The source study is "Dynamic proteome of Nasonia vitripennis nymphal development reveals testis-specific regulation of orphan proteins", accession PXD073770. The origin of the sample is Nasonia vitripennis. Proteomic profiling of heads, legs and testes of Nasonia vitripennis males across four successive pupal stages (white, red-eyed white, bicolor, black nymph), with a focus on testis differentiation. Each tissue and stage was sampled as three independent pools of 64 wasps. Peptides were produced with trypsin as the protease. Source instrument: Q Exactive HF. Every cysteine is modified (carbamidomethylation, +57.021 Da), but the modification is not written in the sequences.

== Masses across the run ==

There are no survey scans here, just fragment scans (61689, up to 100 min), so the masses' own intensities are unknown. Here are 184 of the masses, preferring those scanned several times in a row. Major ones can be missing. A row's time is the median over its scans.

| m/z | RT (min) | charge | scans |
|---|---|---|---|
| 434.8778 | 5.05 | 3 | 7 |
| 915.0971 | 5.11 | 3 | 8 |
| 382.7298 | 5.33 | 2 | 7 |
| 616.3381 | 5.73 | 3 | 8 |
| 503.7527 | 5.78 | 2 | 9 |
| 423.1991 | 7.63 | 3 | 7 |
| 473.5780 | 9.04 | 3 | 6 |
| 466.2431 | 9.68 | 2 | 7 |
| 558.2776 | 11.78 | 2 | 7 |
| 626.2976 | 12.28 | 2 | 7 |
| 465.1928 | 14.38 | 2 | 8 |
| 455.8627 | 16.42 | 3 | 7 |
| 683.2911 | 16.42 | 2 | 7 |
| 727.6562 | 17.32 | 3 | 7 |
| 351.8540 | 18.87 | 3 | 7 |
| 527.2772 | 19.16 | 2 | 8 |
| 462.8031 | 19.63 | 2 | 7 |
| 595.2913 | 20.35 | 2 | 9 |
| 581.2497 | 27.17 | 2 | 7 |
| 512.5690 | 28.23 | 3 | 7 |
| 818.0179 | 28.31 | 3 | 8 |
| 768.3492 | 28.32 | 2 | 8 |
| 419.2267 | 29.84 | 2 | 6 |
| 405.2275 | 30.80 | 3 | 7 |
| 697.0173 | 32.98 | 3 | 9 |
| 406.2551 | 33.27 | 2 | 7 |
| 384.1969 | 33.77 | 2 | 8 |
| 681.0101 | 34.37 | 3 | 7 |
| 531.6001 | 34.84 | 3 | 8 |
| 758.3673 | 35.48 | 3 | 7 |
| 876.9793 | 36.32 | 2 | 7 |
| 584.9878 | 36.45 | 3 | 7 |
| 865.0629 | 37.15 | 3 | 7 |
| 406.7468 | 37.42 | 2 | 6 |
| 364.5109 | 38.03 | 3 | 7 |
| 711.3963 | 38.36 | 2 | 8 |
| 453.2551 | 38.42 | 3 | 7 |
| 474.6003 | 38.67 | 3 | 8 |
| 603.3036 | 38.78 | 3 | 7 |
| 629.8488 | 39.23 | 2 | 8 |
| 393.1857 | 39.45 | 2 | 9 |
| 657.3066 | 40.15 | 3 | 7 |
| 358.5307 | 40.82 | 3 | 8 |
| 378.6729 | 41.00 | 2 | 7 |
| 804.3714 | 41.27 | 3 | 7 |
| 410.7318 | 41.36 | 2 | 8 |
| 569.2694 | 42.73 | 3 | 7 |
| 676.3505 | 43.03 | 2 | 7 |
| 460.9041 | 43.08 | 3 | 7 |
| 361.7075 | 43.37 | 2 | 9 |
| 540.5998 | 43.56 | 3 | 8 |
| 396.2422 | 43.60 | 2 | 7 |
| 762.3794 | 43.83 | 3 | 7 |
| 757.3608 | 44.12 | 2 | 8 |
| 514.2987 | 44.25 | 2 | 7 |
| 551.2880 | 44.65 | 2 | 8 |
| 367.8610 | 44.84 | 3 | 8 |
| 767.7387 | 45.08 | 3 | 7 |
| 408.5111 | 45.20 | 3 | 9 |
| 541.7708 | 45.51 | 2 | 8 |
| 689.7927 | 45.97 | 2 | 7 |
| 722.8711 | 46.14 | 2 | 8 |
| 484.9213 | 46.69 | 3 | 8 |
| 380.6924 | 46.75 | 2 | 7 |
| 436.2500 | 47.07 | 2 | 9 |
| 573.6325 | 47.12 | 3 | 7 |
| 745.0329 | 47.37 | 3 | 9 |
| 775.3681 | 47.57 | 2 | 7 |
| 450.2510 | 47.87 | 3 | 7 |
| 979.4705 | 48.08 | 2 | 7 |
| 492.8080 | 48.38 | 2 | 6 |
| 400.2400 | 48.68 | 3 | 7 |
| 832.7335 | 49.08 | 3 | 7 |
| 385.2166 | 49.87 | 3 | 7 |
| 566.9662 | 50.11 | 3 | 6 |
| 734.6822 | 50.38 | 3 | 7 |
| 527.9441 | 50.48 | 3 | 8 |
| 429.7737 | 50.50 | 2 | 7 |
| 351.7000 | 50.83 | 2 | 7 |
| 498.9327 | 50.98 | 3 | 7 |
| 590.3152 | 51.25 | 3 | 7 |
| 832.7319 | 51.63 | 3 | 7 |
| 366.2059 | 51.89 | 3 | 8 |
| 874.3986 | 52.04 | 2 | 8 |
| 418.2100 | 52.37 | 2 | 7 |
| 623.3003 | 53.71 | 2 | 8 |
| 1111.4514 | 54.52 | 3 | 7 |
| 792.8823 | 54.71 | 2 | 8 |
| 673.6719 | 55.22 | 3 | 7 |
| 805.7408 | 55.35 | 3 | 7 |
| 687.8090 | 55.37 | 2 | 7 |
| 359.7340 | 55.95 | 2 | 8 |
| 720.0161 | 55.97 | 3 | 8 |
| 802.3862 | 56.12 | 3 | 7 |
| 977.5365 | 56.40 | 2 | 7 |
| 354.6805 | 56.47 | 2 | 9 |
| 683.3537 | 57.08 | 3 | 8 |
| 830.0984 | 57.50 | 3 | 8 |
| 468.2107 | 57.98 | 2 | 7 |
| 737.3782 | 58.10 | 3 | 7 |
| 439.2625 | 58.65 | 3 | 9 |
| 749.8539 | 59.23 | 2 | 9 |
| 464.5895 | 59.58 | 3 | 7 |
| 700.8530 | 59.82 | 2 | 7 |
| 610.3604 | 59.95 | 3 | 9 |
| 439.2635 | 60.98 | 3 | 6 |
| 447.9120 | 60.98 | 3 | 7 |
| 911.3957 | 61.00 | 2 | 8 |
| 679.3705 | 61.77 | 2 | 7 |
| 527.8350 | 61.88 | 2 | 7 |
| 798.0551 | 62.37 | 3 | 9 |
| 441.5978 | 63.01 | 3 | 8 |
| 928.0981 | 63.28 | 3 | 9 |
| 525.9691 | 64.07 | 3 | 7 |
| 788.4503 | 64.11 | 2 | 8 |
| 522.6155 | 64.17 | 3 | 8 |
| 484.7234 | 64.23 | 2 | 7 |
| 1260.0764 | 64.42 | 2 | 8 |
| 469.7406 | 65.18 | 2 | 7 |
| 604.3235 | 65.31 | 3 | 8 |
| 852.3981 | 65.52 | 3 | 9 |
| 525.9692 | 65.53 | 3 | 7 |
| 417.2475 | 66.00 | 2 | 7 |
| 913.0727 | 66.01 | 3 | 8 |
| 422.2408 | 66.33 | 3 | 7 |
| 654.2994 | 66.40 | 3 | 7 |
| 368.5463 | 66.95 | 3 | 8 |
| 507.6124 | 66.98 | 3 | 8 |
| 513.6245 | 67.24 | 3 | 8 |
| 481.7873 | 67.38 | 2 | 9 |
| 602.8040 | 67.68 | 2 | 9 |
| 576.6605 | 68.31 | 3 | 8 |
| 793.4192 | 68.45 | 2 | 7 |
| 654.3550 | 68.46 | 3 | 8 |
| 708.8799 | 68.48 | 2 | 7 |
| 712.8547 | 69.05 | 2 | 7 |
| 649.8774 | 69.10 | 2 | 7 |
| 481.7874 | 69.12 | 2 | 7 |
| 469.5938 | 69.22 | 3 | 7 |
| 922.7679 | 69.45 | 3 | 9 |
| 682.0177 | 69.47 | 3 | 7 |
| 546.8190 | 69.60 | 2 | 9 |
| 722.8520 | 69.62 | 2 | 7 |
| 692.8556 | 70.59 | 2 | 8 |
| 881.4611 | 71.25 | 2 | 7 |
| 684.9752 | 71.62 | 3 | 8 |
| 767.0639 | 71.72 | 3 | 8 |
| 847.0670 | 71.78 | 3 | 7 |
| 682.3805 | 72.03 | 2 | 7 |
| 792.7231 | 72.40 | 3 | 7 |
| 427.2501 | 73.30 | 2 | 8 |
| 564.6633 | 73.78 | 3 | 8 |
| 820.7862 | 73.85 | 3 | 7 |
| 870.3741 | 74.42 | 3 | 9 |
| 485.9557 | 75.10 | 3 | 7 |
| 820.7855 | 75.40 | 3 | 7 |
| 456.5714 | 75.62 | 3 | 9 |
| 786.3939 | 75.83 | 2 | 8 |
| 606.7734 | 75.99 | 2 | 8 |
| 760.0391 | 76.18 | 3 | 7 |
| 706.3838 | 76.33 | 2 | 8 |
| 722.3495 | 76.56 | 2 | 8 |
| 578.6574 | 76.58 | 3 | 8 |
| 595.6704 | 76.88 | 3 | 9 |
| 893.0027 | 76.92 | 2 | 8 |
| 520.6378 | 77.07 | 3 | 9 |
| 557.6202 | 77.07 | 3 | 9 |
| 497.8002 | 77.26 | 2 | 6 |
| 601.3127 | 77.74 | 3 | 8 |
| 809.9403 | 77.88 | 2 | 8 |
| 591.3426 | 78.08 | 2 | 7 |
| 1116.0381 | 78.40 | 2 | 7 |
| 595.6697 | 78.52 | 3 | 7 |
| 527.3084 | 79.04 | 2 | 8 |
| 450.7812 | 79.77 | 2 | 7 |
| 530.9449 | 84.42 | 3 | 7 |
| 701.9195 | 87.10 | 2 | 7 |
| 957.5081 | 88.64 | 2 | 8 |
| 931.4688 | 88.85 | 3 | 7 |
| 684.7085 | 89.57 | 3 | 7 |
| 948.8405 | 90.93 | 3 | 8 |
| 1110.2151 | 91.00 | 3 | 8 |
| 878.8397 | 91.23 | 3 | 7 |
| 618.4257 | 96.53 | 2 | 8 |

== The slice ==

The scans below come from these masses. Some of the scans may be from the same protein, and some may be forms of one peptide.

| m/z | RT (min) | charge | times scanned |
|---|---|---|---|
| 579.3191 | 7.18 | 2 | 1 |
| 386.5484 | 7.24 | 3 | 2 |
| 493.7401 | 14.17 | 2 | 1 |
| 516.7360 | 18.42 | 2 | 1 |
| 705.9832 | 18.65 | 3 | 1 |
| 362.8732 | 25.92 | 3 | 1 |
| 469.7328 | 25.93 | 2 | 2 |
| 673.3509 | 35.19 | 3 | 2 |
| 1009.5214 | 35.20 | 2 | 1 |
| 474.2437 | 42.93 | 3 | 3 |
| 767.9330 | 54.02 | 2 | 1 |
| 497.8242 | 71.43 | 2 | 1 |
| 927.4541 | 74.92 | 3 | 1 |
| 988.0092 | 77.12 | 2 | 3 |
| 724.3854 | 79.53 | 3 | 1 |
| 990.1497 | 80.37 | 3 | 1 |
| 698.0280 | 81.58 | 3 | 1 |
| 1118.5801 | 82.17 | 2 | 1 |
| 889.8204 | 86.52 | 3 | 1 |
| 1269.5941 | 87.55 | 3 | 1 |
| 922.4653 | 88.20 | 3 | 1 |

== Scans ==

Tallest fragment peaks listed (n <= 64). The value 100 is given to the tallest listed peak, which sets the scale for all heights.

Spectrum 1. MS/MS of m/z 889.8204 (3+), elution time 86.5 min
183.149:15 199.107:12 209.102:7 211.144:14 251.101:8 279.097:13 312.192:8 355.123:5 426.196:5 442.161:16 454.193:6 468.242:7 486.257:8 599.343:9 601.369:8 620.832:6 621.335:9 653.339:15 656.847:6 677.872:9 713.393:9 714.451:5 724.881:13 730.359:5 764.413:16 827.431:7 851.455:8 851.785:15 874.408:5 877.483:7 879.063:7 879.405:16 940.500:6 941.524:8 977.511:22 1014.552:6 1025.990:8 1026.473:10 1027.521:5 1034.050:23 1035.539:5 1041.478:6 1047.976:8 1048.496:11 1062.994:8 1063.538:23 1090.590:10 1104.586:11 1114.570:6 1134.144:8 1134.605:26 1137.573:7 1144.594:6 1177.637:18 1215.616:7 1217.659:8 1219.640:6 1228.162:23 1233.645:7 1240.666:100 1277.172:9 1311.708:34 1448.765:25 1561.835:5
Interpreted peaks:
601.369 y5
714.451 y6 +L
1240.666 y10
620.832 y10^2
1311.708 y11 +A
1448.765 y12 +H
724.881 y12^2
1561.835 y13 +I
977.511 y16^2 +TQY
1034.050 y17^2 +L
1090.590 y18^2 +L
1177.637 y20^2 +SS
1228.162 y21^2 +T
851.455 y22^3 +P
211.144 b2 +LP
312.192 b3 +T
486.257 b5 +SS
599.343 b6 +L
941.524 b9 +LTQ
1104.586 b10 +Y
1217.659 b11 +I
677.872 b12^2 +H
713.393 b13^2 +A
1219.640 y21-17^2
468.242 b5-18
183.149 a2
199.107 internal-PT
209.102 internal-HA
621.335 y10^2 M+1
851.785 y22^3 M+1
Match: LPTSSLLTQYIHAPENWLVEVVR selected as M+2, 99%

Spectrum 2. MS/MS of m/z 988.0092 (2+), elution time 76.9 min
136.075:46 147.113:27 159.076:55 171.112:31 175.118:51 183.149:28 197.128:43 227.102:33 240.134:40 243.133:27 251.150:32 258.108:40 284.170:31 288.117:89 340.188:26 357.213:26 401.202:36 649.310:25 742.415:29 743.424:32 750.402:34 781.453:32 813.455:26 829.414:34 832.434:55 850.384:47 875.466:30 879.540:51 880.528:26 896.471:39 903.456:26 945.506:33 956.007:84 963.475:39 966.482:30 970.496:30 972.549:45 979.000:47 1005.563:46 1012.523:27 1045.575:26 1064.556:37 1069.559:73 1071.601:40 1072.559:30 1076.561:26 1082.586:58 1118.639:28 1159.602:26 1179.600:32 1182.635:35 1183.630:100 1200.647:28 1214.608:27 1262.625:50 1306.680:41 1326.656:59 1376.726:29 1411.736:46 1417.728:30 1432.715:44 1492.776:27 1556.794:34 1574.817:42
Interpreted peaks:
147.113 y1 +K
284.170 y2 +H
781.453 y7
896.471 y8 +D
1082.586 y10 +SV
1183.630 y11 +T
1411.736 y13 +DI
1574.817 y14 +Y
159.076 b2 +SA
288.117 b3 +E
401.202 b4 +I
1556.794 y14-18
979.000 prec-18^2
136.075 Imm-Y
Match: SAEIYDITSVDGLDVIHK, 99%
Looks chimeric with: VAFTGSTEIGHLIM[Oxidation]QAAGR, charge 2, m/z 988.00; its peaks: b2 171.112, y1 175.118, y6 649.310, b10 963.475, y10 1069.559, y11 1182.635

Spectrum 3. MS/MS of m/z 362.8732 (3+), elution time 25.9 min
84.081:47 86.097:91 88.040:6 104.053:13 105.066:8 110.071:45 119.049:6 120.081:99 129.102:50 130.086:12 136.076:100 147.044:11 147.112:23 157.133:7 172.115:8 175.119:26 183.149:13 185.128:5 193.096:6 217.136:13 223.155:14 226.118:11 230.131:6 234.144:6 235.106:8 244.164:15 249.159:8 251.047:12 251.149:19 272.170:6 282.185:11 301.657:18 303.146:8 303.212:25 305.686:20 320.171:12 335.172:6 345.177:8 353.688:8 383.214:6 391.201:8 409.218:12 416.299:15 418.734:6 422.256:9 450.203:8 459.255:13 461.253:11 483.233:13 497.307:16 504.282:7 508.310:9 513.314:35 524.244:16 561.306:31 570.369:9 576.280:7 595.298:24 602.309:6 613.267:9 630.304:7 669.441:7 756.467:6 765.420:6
Interpreted peaks:
175.119 y1 +R
303.212 y2 +K
416.299 y3 +I
282.185 y4^2 +F
765.420 y6 +SD
383.214 y6^2
418.734 y7^2 +A
251.149 b2 +HL
409.218 b4 +AS
524.244 b5 +D
223.155 a2
504.282 internal-DFIK
84.081 Imm-K-17
86.097 Imm-L/I
88.040 Imm-D
110.071 Imm-H
120.081 Imm-F
Match: HLASDFIKR, 99%

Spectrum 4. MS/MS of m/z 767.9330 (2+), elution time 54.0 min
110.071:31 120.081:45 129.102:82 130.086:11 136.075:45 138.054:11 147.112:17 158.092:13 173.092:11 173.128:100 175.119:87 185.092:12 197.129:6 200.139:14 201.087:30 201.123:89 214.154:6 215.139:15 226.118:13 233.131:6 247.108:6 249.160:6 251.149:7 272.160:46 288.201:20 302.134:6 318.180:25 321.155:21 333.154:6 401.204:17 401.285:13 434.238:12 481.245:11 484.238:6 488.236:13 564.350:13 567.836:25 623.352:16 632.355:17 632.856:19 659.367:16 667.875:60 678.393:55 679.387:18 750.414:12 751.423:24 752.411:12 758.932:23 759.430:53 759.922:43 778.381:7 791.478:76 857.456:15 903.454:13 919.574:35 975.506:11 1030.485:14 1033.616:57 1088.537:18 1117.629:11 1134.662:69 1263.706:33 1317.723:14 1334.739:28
Interpreted peaks:
175.119 y1 +R
288.201 y2 +L
401.285 y3 +I
564.350 y4 +Y
678.393 y5 +N
791.478 y6 +L
919.574 y7 +K
1033.616 y8 +N
1134.662 y9 +T
567.836 y9^2
1263.706 y10 +E
632.355 y10^2
1334.739 y11 +A
667.875 y11^2
201.123 b2 +SL
272.160 b3 +A
401.204 b4 +E
158.092 y1-17
1117.629 y9-17
623.352 y10-18^2
1317.723 y11-17
659.367 y11-17^2
484.238 b5-18
173.128 a2
758.932 prec-18^2
173.092 internal-AE-28
201.087 internal-AE
302.134 internal-AET
136.075 Imm-Y
632.856 y10^2 M+1
Match: SLAETNKLNYILR, 99%

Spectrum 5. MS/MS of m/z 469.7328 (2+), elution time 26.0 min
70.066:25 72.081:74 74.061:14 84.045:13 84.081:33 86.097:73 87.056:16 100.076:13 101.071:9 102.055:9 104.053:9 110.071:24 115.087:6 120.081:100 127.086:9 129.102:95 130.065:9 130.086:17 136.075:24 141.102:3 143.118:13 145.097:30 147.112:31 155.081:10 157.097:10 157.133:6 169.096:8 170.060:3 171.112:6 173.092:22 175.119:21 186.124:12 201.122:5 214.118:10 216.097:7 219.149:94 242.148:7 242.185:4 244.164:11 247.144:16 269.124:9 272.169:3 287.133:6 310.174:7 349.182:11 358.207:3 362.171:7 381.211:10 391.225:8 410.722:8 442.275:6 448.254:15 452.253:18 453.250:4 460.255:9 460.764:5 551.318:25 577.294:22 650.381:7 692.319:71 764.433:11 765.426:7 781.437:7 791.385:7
Interpreted peaks:
175.119 y1 +R
349.182 y3 +SS
448.254 y4 +V
577.294 y5 +E
692.319 y6 +D
791.385 y7 +V
247.144 b2 +FV
362.171 b3 +D
219.149 a2
72.081 Imm-V
84.045 Imm-E-18
102.055 Imm-E
120.081 Imm-F
Match: FVDEVSSR, 99%

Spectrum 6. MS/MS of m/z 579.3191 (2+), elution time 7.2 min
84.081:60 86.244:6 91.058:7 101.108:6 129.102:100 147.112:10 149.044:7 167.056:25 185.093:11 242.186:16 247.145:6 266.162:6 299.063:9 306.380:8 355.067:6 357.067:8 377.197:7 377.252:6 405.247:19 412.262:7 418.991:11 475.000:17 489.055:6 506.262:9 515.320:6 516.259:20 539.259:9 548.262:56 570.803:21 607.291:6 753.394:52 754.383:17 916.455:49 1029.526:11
Interpreted peaks:
147.112 y1 +K
412.262 y3 +HK
753.394 y6 +PDE
377.197 y6^2
916.455 y7 +Y
1029.526 y8 +L
242.186 b2 +KL
405.247 b3 +Y
506.262 b8^2
129.102 y1-18
101.108 a1
377.252 a3
570.803 prec-17^2
84.081 Imm-K-17
Match: KLYPDEHKK, 99%

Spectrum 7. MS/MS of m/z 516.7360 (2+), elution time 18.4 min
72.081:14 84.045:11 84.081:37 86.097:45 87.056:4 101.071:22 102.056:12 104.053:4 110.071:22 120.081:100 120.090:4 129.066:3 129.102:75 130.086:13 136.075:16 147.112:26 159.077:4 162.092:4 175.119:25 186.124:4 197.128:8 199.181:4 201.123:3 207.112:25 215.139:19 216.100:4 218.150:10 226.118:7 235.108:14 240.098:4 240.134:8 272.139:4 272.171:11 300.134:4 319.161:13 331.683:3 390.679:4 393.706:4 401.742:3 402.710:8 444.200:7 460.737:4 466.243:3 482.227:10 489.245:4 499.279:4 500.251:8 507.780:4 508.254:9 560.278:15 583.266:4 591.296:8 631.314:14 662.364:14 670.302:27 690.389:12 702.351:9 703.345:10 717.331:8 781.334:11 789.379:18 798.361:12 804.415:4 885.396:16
Interpreted peaks:
147.112 y1 +K
319.161 y3 +GD
482.227 y4 +Y
583.266 y5 +T
670.302 y6 +S
798.361 y7 +Q
885.396 y8 +S
235.108 b2 +FS
129.102 y1-18
130.086 y1-17
781.334 y7-17
390.679 y7-18^2
207.112 a2
84.045 Imm-Q-17
84.081 Imm-K-17
101.071 Imm-Q
120.081 Imm-F
136.075 Imm-Y
Match: FSQSTYGDK, 99%

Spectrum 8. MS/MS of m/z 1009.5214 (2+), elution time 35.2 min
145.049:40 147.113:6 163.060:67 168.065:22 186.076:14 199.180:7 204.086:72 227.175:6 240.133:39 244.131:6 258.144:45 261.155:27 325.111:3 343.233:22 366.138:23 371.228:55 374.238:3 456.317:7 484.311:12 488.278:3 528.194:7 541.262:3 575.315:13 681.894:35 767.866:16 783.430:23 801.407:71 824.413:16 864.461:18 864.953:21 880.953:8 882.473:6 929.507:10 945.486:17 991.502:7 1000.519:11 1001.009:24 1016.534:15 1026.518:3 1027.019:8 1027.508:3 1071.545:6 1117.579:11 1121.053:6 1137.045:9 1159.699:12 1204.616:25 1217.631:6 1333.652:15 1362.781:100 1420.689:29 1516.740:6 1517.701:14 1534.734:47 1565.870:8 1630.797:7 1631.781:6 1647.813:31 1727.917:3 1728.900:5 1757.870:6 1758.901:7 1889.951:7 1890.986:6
Interpreted peaks:
147.113 y1 +K
261.155 y2 +N
374.238 y3 +I
488.278 y4 +N
575.315 y5 +S
801.407 y7 +PE
929.507 y8 +K
1016.534 y9 +S
1117.579 y10 +T
1204.616 y11 +S
1333.652 y12 +E
1420.689 y13 +S
1534.734 y14 +N
767.866 y14^2
1647.813 y15 +I
824.413 y15^2
880.953 y16^2 +I
258.144 b3 +GSL
371.228 b4 +I
484.311 b5 +I
1217.631 b12
1757.870 b17
244.131 y2-17
1517.701 y14-17
1630.797 y15-17
240.133 b3-18
343.233 a4
456.317 a5
1000.519 prec-18^2
1001.009 prec-17^2
199.180 internal-LI-28
227.175 internal-LI
541.262 internal-PESNI
Match: GSLIINSESTSKPESNINK, 99%

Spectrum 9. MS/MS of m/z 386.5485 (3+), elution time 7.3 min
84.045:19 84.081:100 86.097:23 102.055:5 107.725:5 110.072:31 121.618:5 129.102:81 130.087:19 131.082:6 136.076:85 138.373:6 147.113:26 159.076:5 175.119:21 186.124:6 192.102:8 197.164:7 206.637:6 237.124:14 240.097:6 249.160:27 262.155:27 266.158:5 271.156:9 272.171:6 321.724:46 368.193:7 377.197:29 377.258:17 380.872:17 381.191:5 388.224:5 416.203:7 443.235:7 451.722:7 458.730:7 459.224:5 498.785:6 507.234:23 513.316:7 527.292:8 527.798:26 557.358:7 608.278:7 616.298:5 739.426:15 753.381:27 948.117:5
The same neutral mass as scan 6, in a different charge state and at about the same time. The peaks in common include scan 6's y1, y6 and y6^2.
Interpreted peaks:
147.113 y1 +K
206.637 y3^2 +HK
271.156 y4^2 +E
753.381 y6 +PD
377.197 y6^2
458.730 y7^2 +Y
129.102 y1-18
130.087 y1-17
262.155 y4-18^2
368.193 y6-18^2
388.224 b3-17
377.258 a3
380.872 prec-17^3
84.045 Imm-E-18
84.081 Imm-K-17
86.097 Imm-L/I
102.055 Imm-E
110.072 Imm-H
136.076 Imm-Y
Match: KLYPDEHKK, 99%

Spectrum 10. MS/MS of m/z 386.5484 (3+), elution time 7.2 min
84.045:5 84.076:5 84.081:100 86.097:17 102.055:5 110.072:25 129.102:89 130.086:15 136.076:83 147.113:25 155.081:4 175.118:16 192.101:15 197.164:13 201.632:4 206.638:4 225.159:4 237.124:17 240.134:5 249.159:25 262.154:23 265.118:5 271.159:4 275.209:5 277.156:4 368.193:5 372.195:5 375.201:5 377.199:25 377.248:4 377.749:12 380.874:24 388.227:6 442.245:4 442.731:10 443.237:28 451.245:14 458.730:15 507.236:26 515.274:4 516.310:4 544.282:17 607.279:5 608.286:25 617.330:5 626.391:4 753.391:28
Same neutral mass as scan 6, at another charge and at about the same time. Recurring here: that scan's y1, y6 and y6^2.
Interpreted peaks:
147.113 y1 +K
275.209 y2 +K
206.638 y3^2 +H
271.159 y4^2 +E
753.391 y6 +PD
377.199 y6^2
458.730 y7^2 +Y
515.274 y8^2 +L
617.330 b5
129.102 y1-18
130.086 y1-17
262.154 y4-18^2
368.193 y6-18^2
225.159 b2-17
388.227 b3-17
380.874 prec-17^3
249.159 internal-LY-28
277.156 internal-LY
84.045 Imm-E-18
84.081 Imm-K-17
86.097 Imm-L/I
102.055 Imm-E
110.072 Imm-H
136.076 Imm-Y
Match: KLYPDEHKK, 99%

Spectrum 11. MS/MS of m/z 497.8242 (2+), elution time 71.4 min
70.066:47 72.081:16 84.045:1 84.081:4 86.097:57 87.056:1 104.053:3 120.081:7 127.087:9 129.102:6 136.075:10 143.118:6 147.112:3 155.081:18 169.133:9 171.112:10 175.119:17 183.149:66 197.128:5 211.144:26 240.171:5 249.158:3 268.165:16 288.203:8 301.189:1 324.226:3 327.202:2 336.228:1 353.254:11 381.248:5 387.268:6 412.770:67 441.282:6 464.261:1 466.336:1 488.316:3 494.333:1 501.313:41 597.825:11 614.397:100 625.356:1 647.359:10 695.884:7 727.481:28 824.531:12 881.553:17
Interpreted peaks:
175.119 y1 +R
288.203 y2 +L
387.268 y3 +V
501.313 y4 +N
614.397 y5 +L
727.481 y6 +I
824.531 y7 +P
412.770 y7^2
881.553 y8 +G
441.282 y8^2
171.112 b2 +LG
268.165 b3 +P
381.248 b4 +I
494.333 b5 +L
143.118 a2
240.171 a3
353.254 a4
466.336 a5
127.087 internal-GP-28
155.081 internal-GP
183.149 internal-PI-28
211.144 internal-PI
324.226 internal-PIL
327.202 internal-LNV
70.066 Imm-P
72.081 Imm-V
86.097 Imm-L/I
87.056 Imm-N
Match: LGPILNVLR, 99%

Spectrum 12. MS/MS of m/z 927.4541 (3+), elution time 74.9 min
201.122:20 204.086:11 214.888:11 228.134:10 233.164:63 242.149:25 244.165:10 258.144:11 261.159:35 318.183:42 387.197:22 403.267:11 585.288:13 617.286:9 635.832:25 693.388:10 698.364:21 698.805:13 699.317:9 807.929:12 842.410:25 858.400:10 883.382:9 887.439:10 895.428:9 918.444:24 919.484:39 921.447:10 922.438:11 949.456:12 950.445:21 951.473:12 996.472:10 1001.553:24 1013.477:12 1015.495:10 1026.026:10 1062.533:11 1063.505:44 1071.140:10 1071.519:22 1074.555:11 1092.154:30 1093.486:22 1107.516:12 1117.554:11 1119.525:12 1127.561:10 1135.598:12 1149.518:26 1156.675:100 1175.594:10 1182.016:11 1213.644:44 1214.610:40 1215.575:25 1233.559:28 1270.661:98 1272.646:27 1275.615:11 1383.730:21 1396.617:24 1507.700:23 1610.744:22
Interpreted peaks:
1001.553 y9
1213.644 y11 +PD
1270.661 y12 +G
635.832 y12^2
1383.730 y13 +I
1074.555 y20^2
1119.525 b10
1233.559 b11 +N
617.286 b11^2
1396.617 b12 +Y
698.805 b12^2
921.447 prec-17^3
Match: EAM[Oxidation]HFLSSLSNYIGPDGLEVNDVKK selected as M+1, 75%

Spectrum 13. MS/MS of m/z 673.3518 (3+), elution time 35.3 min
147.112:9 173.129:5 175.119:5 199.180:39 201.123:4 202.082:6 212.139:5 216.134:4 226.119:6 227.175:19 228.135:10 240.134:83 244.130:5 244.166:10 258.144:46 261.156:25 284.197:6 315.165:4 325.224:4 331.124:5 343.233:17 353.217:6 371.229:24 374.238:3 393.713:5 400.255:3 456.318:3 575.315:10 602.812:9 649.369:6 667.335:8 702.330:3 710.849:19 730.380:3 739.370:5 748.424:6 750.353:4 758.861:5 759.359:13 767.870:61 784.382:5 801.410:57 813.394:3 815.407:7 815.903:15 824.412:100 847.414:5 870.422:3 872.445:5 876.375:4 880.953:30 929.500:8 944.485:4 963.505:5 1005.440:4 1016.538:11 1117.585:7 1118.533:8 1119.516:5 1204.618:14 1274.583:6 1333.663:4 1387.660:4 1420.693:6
The same neutral mass as scan 8, in a different charge state and at about the same time. The peaks in common include that scan's y9, y10, y11, y12, y13, y14^2, y15^2 and y16^2.
Interpreted peaks:
147.112 y1 +K
261.156 y2 +N
374.238 y3 +I
575.315 y5 +SN
801.410 y7 +PE
929.500 y8 +K
1016.538 y9 +S
1117.585 y10 +T
1204.618 y11 +S
602.812 y11^2
1333.663 y12 +E
667.335 y12^2
1420.693 y13 +S
710.849 y13^2
767.870 y14^2 +N
824.412 y15^2 +I
880.953 y16^2 +I
258.144 b3 +GSL
371.229 b4 +I
244.130 y2-17
784.382 y7-17
702.330 y13-17^2
758.861 y14-18^2
759.359 y14-17^2
815.407 y15-18^2
815.903 y15-17^2
872.445 y16-17^2
240.134 b3-18
353.217 b4-18
343.233 a4
173.129 internal-SL-28
199.180 internal-LI-28
201.123 internal-SL
202.082 internal-NS
216.134 internal-SK
227.175 internal-LI
228.135 internal-IN
315.165 internal-INS
331.124 internal-NSE
Match: GSLIINSESTSKPESNINK, 99%

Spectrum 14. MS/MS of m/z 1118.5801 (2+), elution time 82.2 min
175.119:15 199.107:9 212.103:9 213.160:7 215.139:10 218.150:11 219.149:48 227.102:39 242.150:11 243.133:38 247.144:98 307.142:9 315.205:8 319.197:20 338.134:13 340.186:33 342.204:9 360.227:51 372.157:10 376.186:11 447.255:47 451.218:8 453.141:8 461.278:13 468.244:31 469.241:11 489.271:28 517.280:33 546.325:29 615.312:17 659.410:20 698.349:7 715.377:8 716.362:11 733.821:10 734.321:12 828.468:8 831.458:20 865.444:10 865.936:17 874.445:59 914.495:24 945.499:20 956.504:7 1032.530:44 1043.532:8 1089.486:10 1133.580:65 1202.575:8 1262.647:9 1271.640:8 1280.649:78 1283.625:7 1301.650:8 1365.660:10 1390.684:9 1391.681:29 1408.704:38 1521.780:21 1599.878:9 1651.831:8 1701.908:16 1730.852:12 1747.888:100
Interpreted peaks:
218.150 y2 +AK
319.197 y3 +T
447.255 y5 +GA
546.325 y6 +V
659.410 y7 +I
831.458 y9 +GD
945.499 y10 +N
1032.530 y11 +S
1133.580 y12 +T
1280.649 y13 +F
1408.704 y14 +Q
1521.780 y15 +L
1747.888 y17 +PE
874.445 y17^2
247.144 b2 +FV
360.227 b3 +L
489.271 b4 +E
956.504 b8
1262.647 y13-18
1390.684 y14-18
1391.681 y14-17
1730.852 y17-17
865.444 y17-18^2
865.936 y17-17^2
219.149 a2
461.278 a4
199.107 internal-EP-28
213.160 internal-VL
215.139 internal-LE-28
227.102 internal-EP
242.150 internal-LQ
243.133 internal-LE
340.186 internal-LEP
342.204 internal-VLE
468.244 internal-PELQ
615.312 internal-PELQF
716.362 internal-PELQFT
Match: FVLEPELQFTSNGDIVGATAK, 99%

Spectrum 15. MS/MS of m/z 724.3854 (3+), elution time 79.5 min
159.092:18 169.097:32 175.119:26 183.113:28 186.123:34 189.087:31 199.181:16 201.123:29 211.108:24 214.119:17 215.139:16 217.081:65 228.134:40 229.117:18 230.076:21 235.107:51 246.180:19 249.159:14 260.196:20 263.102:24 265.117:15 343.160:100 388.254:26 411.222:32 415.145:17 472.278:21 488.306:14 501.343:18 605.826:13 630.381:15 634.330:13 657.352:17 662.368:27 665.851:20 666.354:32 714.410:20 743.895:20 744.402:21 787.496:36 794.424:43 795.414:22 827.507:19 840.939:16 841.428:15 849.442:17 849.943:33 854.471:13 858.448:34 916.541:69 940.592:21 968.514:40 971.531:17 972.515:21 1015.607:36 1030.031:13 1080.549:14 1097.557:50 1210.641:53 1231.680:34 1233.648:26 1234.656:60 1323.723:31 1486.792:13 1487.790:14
Interpreted peaks:
260.196 y2 +LK
388.254 y4 +GA
501.343 y5 +I
630.381 y6 +E
854.471 y8 +SH
968.514 y9 +N
1097.557 y10 +E
1210.641 y11 +L
605.826 y11^2
1323.723 y12 +L
662.368 y12^2
1486.792 y13 +Y
743.895 y13^2
794.424 y14^2 +T
858.448 y15^2 +Q
972.515 y17^2 +DL
228.134 b2 +LN
343.160 b3 +D
849.442 y15-18^2
849.943 y15-17^2
211.108 b2-17
744.402 y13^2 M+1
1487.790 y13 M+1
Match: LNDLQTYLLENSHEIGALK, 99%

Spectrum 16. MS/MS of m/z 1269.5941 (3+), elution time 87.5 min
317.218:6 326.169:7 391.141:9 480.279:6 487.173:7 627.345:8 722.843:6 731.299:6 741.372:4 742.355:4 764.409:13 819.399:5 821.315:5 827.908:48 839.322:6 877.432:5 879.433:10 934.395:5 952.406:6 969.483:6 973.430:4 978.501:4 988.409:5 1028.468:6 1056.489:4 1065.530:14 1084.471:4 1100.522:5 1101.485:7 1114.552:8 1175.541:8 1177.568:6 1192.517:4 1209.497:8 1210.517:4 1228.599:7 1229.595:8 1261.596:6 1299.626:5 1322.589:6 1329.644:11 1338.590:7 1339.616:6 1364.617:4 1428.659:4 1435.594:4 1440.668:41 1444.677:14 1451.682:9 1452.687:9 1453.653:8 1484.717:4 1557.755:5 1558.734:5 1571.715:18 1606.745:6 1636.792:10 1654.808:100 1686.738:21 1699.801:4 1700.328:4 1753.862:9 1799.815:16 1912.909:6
Interpreted peaks:
317.218 y3 +LGK
480.279 y4 +Y
627.345 y5 +F
764.409 y6 +H
879.433 y7 +D
978.501 y8 +V
1065.530 y9 +S
1228.599 y10 +Y
1329.644 y11 +T
1444.677 y12 +D
722.843 y12^2
1557.755 y13 +I
1654.808 y14 +P
827.908 y14^2
1753.862 y15 +V
877.432 y15^2
1177.568 y20^2
1299.626 y22^2 +LM
1484.717 y25^2 +IQE
1606.745 y27^2 +DE
1699.801 y29^2 +SV
839.322 b7
952.406 b8 +I
1209.497 b10 +QE
1322.589 b11 +L
1636.792 y14-18
819.399 y14-17^2
391.141 b3-18
821.315 b7-18
934.395 b8-18
326.169 internal-PID
1229.595 y10 M+1
Match: FTCSVDEIQELMN[Deamidated]QEDLVPIDTYSVDHFYLGK, 65%; else FTCSVDEIQELMNQ[Deamidated]EDLVPIDTYSVDHFYLGK, 25%

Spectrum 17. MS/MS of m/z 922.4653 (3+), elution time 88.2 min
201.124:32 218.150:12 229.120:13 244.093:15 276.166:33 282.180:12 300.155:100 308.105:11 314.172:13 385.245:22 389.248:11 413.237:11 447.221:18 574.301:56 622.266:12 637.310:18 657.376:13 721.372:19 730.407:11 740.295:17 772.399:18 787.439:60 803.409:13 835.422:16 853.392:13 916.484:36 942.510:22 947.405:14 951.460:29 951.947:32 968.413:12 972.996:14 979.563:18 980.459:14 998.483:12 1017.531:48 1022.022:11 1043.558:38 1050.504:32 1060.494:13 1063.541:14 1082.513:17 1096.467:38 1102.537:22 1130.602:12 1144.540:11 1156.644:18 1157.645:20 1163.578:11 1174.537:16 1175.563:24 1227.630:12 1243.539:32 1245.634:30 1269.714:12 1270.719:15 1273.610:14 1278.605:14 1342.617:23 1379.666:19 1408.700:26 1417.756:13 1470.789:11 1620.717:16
Interpreted peaks:
218.150 y2 +AK
574.301 y5 +PMQ
721.372 y6 +F
835.422 y7 +N
1050.504 y9 +SQ
1163.578 y10 +I
1278.605 y11 +D
1379.666 y12 +T
947.405 b9
1060.494 b10 +I
1174.537 b11 +N
1273.610 b12 +V
201.124 y2-17
Match: IM[Oxidation]NSPTSEAINVLTDISQNFPMQAK, 90%

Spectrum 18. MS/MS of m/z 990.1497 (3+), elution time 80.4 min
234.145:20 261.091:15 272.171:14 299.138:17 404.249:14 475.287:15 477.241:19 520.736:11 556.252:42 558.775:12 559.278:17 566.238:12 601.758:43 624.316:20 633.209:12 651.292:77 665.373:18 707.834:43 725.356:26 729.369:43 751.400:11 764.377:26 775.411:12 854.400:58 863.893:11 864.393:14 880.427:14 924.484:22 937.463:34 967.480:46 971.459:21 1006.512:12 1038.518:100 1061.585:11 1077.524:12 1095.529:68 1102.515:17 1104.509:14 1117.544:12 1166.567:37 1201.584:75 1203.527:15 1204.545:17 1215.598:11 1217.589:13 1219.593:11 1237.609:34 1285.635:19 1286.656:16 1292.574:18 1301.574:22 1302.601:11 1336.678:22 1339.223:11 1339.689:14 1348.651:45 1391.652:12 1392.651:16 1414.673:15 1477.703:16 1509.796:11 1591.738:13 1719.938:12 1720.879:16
Interpreted peaks:
272.171 y2 +PR
729.369 y6
971.459 y8 +NQ
1102.515 y9 +M
1215.598 y10 +L
1477.703 y12 +DF
775.411 b7
1292.574 b12
1391.652 b13 +V
665.373 y6-64
1038.518 y9-64
1392.651 b13 M+1
Match: AVYRGEVTEGDDVVDFLMNQPNVM[Oxidation]PR selected as M+1, 90%

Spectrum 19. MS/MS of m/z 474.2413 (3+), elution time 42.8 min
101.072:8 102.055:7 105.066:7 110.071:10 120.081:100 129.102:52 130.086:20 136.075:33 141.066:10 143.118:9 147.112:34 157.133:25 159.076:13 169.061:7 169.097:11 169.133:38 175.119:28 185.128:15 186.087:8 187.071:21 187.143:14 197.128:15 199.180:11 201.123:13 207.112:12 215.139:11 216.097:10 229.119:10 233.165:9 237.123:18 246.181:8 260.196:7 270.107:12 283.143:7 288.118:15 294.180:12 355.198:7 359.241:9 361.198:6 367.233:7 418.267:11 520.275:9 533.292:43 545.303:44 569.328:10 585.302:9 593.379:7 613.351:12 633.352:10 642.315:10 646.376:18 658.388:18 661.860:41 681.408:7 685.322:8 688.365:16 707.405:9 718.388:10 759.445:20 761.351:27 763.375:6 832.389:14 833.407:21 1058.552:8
Against scan 7, this peptide measures about 388.24 Da heavier. The peaks in common include scan 7's y1. Moved by the same mass: that scan's y3 to 707.405 (y6 here), y6 to 1058.552 (y9 here).
Interpreted peaks:
147.112 y1 +K
294.180 y2 +F
707.405 y6
1058.552 y9 +STY
129.102 y1-18
130.086 y1-17
633.352 y5-17
585.302 y10-17^2
207.112 a2
101.072 Imm-Q
120.081 Imm-F
136.075 Imm-Y
Match: FSQSTYGDKLFK, 90%

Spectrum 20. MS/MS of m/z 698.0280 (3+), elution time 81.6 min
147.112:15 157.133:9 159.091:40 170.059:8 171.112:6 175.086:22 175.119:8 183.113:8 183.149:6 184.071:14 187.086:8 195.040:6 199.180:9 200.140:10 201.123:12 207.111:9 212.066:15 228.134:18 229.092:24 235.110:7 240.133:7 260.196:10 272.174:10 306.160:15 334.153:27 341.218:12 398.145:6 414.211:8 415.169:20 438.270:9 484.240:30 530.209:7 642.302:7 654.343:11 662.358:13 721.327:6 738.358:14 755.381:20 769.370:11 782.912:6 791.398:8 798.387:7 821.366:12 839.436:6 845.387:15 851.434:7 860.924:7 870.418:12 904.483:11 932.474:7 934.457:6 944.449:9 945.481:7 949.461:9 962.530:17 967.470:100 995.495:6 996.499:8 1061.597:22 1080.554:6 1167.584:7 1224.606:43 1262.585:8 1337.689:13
Interpreted peaks:
147.112 y1 +K
438.270 y3 +YK
654.343 y5 +TD
769.370 y6 +D
870.418 y7 +T
967.470 y8 +P
484.240 y8^2
1080.554 y9 +L
1167.584 y10 +S
1224.606 y11 +G
1337.689 y12 +I
782.912 y14^2 +NL
229.092 b2 +NN
415.169 b3 +W
642.302 b5 +LN
755.381 b6 +L
949.461 y8-18
212.066 b2-17
398.145 b3-17
738.358 b6-17
851.434 b7-17
995.495 b9-17
171.112 internal-IG
183.113 internal-SL-18
200.140 internal-LN-28
201.123 internal-SL
228.134 internal-LN
341.218 internal-LNL
414.211 internal-NWL
530.209 internal-PTDTD
159.091 Imm-W
996.499 b9-17 M+1
Match: NNWLNLIGSLPTDTDYKK, 99%
Looks chimeric with: QNLAASFVNGFVNAGFGHDK, charge 3, m/z 698.34; its peaks: y8 845.387, y9 944.449, b9 945.481, y12 1262.585

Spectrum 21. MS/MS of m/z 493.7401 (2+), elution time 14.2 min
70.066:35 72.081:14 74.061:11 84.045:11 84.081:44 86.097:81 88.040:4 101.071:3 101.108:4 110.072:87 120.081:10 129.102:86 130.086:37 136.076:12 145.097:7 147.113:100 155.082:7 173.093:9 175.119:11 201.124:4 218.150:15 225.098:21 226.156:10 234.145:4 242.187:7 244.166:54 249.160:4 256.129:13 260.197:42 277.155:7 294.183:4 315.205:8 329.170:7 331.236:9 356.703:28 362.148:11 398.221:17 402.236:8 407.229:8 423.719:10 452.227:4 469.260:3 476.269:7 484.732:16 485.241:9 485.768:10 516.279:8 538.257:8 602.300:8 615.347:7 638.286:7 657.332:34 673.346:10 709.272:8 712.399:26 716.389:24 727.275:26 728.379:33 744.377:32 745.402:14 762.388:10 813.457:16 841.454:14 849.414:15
Interpreted peaks:
147.113 y1 +K
260.197 y2 +I
762.388 y6
849.414 y7 +S
225.098 b2 +HS
452.227 b4 +LN
727.275 b6 +CD
129.102 y1-18
130.086 y1-17
242.187 y2-18
744.377 y6-18
709.272 b6-18
484.732 prec-18^2
84.081 Imm-K-17
86.097 Imm-L/I
88.040 Imm-D
101.108 Imm-K
110.072 Imm-H
Match: HSLNCDIK, 98%

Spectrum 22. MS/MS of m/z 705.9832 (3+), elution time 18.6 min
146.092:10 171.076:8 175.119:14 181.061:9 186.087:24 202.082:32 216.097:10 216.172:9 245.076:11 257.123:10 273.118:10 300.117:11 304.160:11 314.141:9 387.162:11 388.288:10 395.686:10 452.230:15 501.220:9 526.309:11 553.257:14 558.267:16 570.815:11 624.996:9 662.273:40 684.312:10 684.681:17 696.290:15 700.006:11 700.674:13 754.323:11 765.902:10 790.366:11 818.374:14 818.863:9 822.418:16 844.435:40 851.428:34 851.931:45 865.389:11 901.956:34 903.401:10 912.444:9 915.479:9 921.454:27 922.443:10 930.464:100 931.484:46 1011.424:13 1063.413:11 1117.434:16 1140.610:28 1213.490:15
Interpreted peaks:
175.119 y1 +R
304.160 y2 +E
662.273 y5 +DNE
790.366 y6 +K
395.686 y6^2
452.230 y7^2 +I
553.257 y9^2 +SD
754.323 y13^2
818.374 y14^2 +K
1011.424 b9
1213.490 b11 +SD
171.076 b2-18
300.117 b3-18
Match: STEYKATDDSDIKDNEER, 90%
Looks chimeric with: AGQGTGNTSTTPKAPDEDKIK, charge 3, m/z 706.02; its peaks: b3 257.123, y3 388.288, y7 844.435, y8 915.479

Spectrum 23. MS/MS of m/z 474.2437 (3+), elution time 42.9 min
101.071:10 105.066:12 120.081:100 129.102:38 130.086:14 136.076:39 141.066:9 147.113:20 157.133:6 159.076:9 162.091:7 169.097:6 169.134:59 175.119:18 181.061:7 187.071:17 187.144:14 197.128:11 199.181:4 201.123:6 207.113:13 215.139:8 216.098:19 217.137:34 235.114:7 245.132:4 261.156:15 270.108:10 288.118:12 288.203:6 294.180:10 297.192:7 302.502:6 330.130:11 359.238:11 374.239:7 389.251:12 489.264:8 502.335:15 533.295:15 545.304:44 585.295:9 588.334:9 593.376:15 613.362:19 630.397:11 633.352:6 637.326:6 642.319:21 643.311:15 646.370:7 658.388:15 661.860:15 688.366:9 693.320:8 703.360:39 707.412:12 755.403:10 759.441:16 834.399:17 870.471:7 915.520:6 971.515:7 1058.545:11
The same precursor as scan 19 and at about the same time. The peaks in common include scan 19's y1, y2, y6 and y9.
Interpreted peaks:
147.113 y1 +K
294.180 y2 +F
707.412 y6
870.471 y7 +Y
971.515 y8 +T
1058.545 y9 +S
637.326 y11^2 +SQ
129.102 y1-18
130.086 y1-17
389.251 y3-18
633.352 y5-17
585.295 y10-17^2
207.113 a2
101.071 Imm-Q
120.081 Imm-F
136.076 Imm-Y
Match: FSQSTYGDKLFK, 99%

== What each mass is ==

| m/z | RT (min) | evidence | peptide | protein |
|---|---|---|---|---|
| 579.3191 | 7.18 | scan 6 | KLYPDEHKK | UDP-glucose:glycoprotein glucosyltransferase (A0A7M7G925) |
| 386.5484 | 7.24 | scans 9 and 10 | KLYPDEHKK | UDP-glucose:glycoprotein glucosyltransferase (A0A7M7G925) |
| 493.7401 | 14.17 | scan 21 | HSLNCDIK | UDP-glucose:glycoprotein glucosyltransferase (A0A7M7G925) |
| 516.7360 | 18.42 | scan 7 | FSQSTYGDK | UDP-glucose:glycoprotein glucosyltransferase (A0A7M7G925) |
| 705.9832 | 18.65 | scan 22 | STEYKATDDSDIKDNEER | UDP-glucose:glycoprotein glucosyltransferase (A0A7M7G925) |
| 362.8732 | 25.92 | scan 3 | HLASDFIKR | UDP-glucose:glycoprotein glucosyltransferase (A0A7M7G925) |
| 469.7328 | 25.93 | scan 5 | FVDEVSSR | UDP-glucose:glycoprotein glucosyltransferase (A0A7M7G925) |
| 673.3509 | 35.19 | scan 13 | GSLIINSESTSKPESNINK | UDP-glucose:glycoprotein glucosyltransferase (A0A7M7G925) |
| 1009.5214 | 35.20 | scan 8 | GSLIINSESTSKPESNINK | UDP-glucose:glycoprotein glucosyltransferase (A0A7M7G925) |
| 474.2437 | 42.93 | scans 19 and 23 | FSQSTYGDKLFK | UDP-glucose:glycoprotein glucosyltransferase (A0A7M7G925) |
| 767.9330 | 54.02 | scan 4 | SLAETNKLNYILR | UDP-glucose:glycoprotein glucosyltransferase (A0A7M7G925) |
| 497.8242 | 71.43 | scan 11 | LGPILNVLR | UDP-glucose:glycoprotein glucosyltransferase (A0A7M7G925) |
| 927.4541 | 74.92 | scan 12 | EAM[Oxidation]HFLSSLSNYIGPDGLEVNDVKK selected as M+1 (uncertain) | UDP-glucose:glycoprotein glucosyltransferase (A0A7M7G925), if the peptide is right |
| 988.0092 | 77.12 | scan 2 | SAEIYDITSVDGLDVIHK | UDP-glucose:glycoprotein glucosyltransferase (A0A7M7G925) |
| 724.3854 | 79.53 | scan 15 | LNDLQTYLLENSHEIGALK | UDP-glucose:glycoprotein glucosyltransferase (A0A7M7G925) |
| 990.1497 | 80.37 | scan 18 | AVYRGEVTEGDDVVDFLMNQPNVM[Oxidation]PR selected as M+1 | UDP-glucose:glycoprotein glucosyltransferase (A0A7M7G925) |
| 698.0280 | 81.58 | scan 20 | NNWLNLIGSLPTDTDYKK | UDP-glucose:glycoprotein glucosyltransferase (A0A7M7G925) |
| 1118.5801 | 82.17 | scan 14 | FVLEPELQFTSNGDIVGATAK | UDP-glucose:glycoprotein glucosyltransferase (A0A7M7G925) |
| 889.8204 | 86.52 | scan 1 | LPTSSLLTQYIHAPENWLVEVVR selected as M+2 | UDP-glucose:glycoprotein glucosyltransferase (A0A7M7G925) |
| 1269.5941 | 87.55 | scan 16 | FTCSVDEIQELMN[Deamidated]QEDLVPIDTYSVDHFYLGK (site uncertain) | UDP-glucose:glycoprotein glucosyltransferase (A0A7M7G925) |
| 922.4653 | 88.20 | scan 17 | IM[Oxidation]NSPTSEAINVLTDISQNFPMQAK | UDP-glucose:glycoprotein glucosyltransferase (A0A7M7G925) |

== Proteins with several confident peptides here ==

- Scans 1, 2, 3, 4, 5, 6, 7, 8, 9, 10, 11, 13, 14, 15, 16, 17, 18, 19, 20, 21, 22 and 23: 18 peptides of UDP-glucose:glycoprotein glucosyltransferase (A0A7M7G925). These scans cover residues 59-66, 139-170, 197-209, 233-250, 271-298, 313-337, 597-605, 649-674, 685-702, 763-781, 881-892, 972-988, 1008-1028, 1032-1054 and 1140-1157 of its 1514 residues. Scan 12 may belong here too.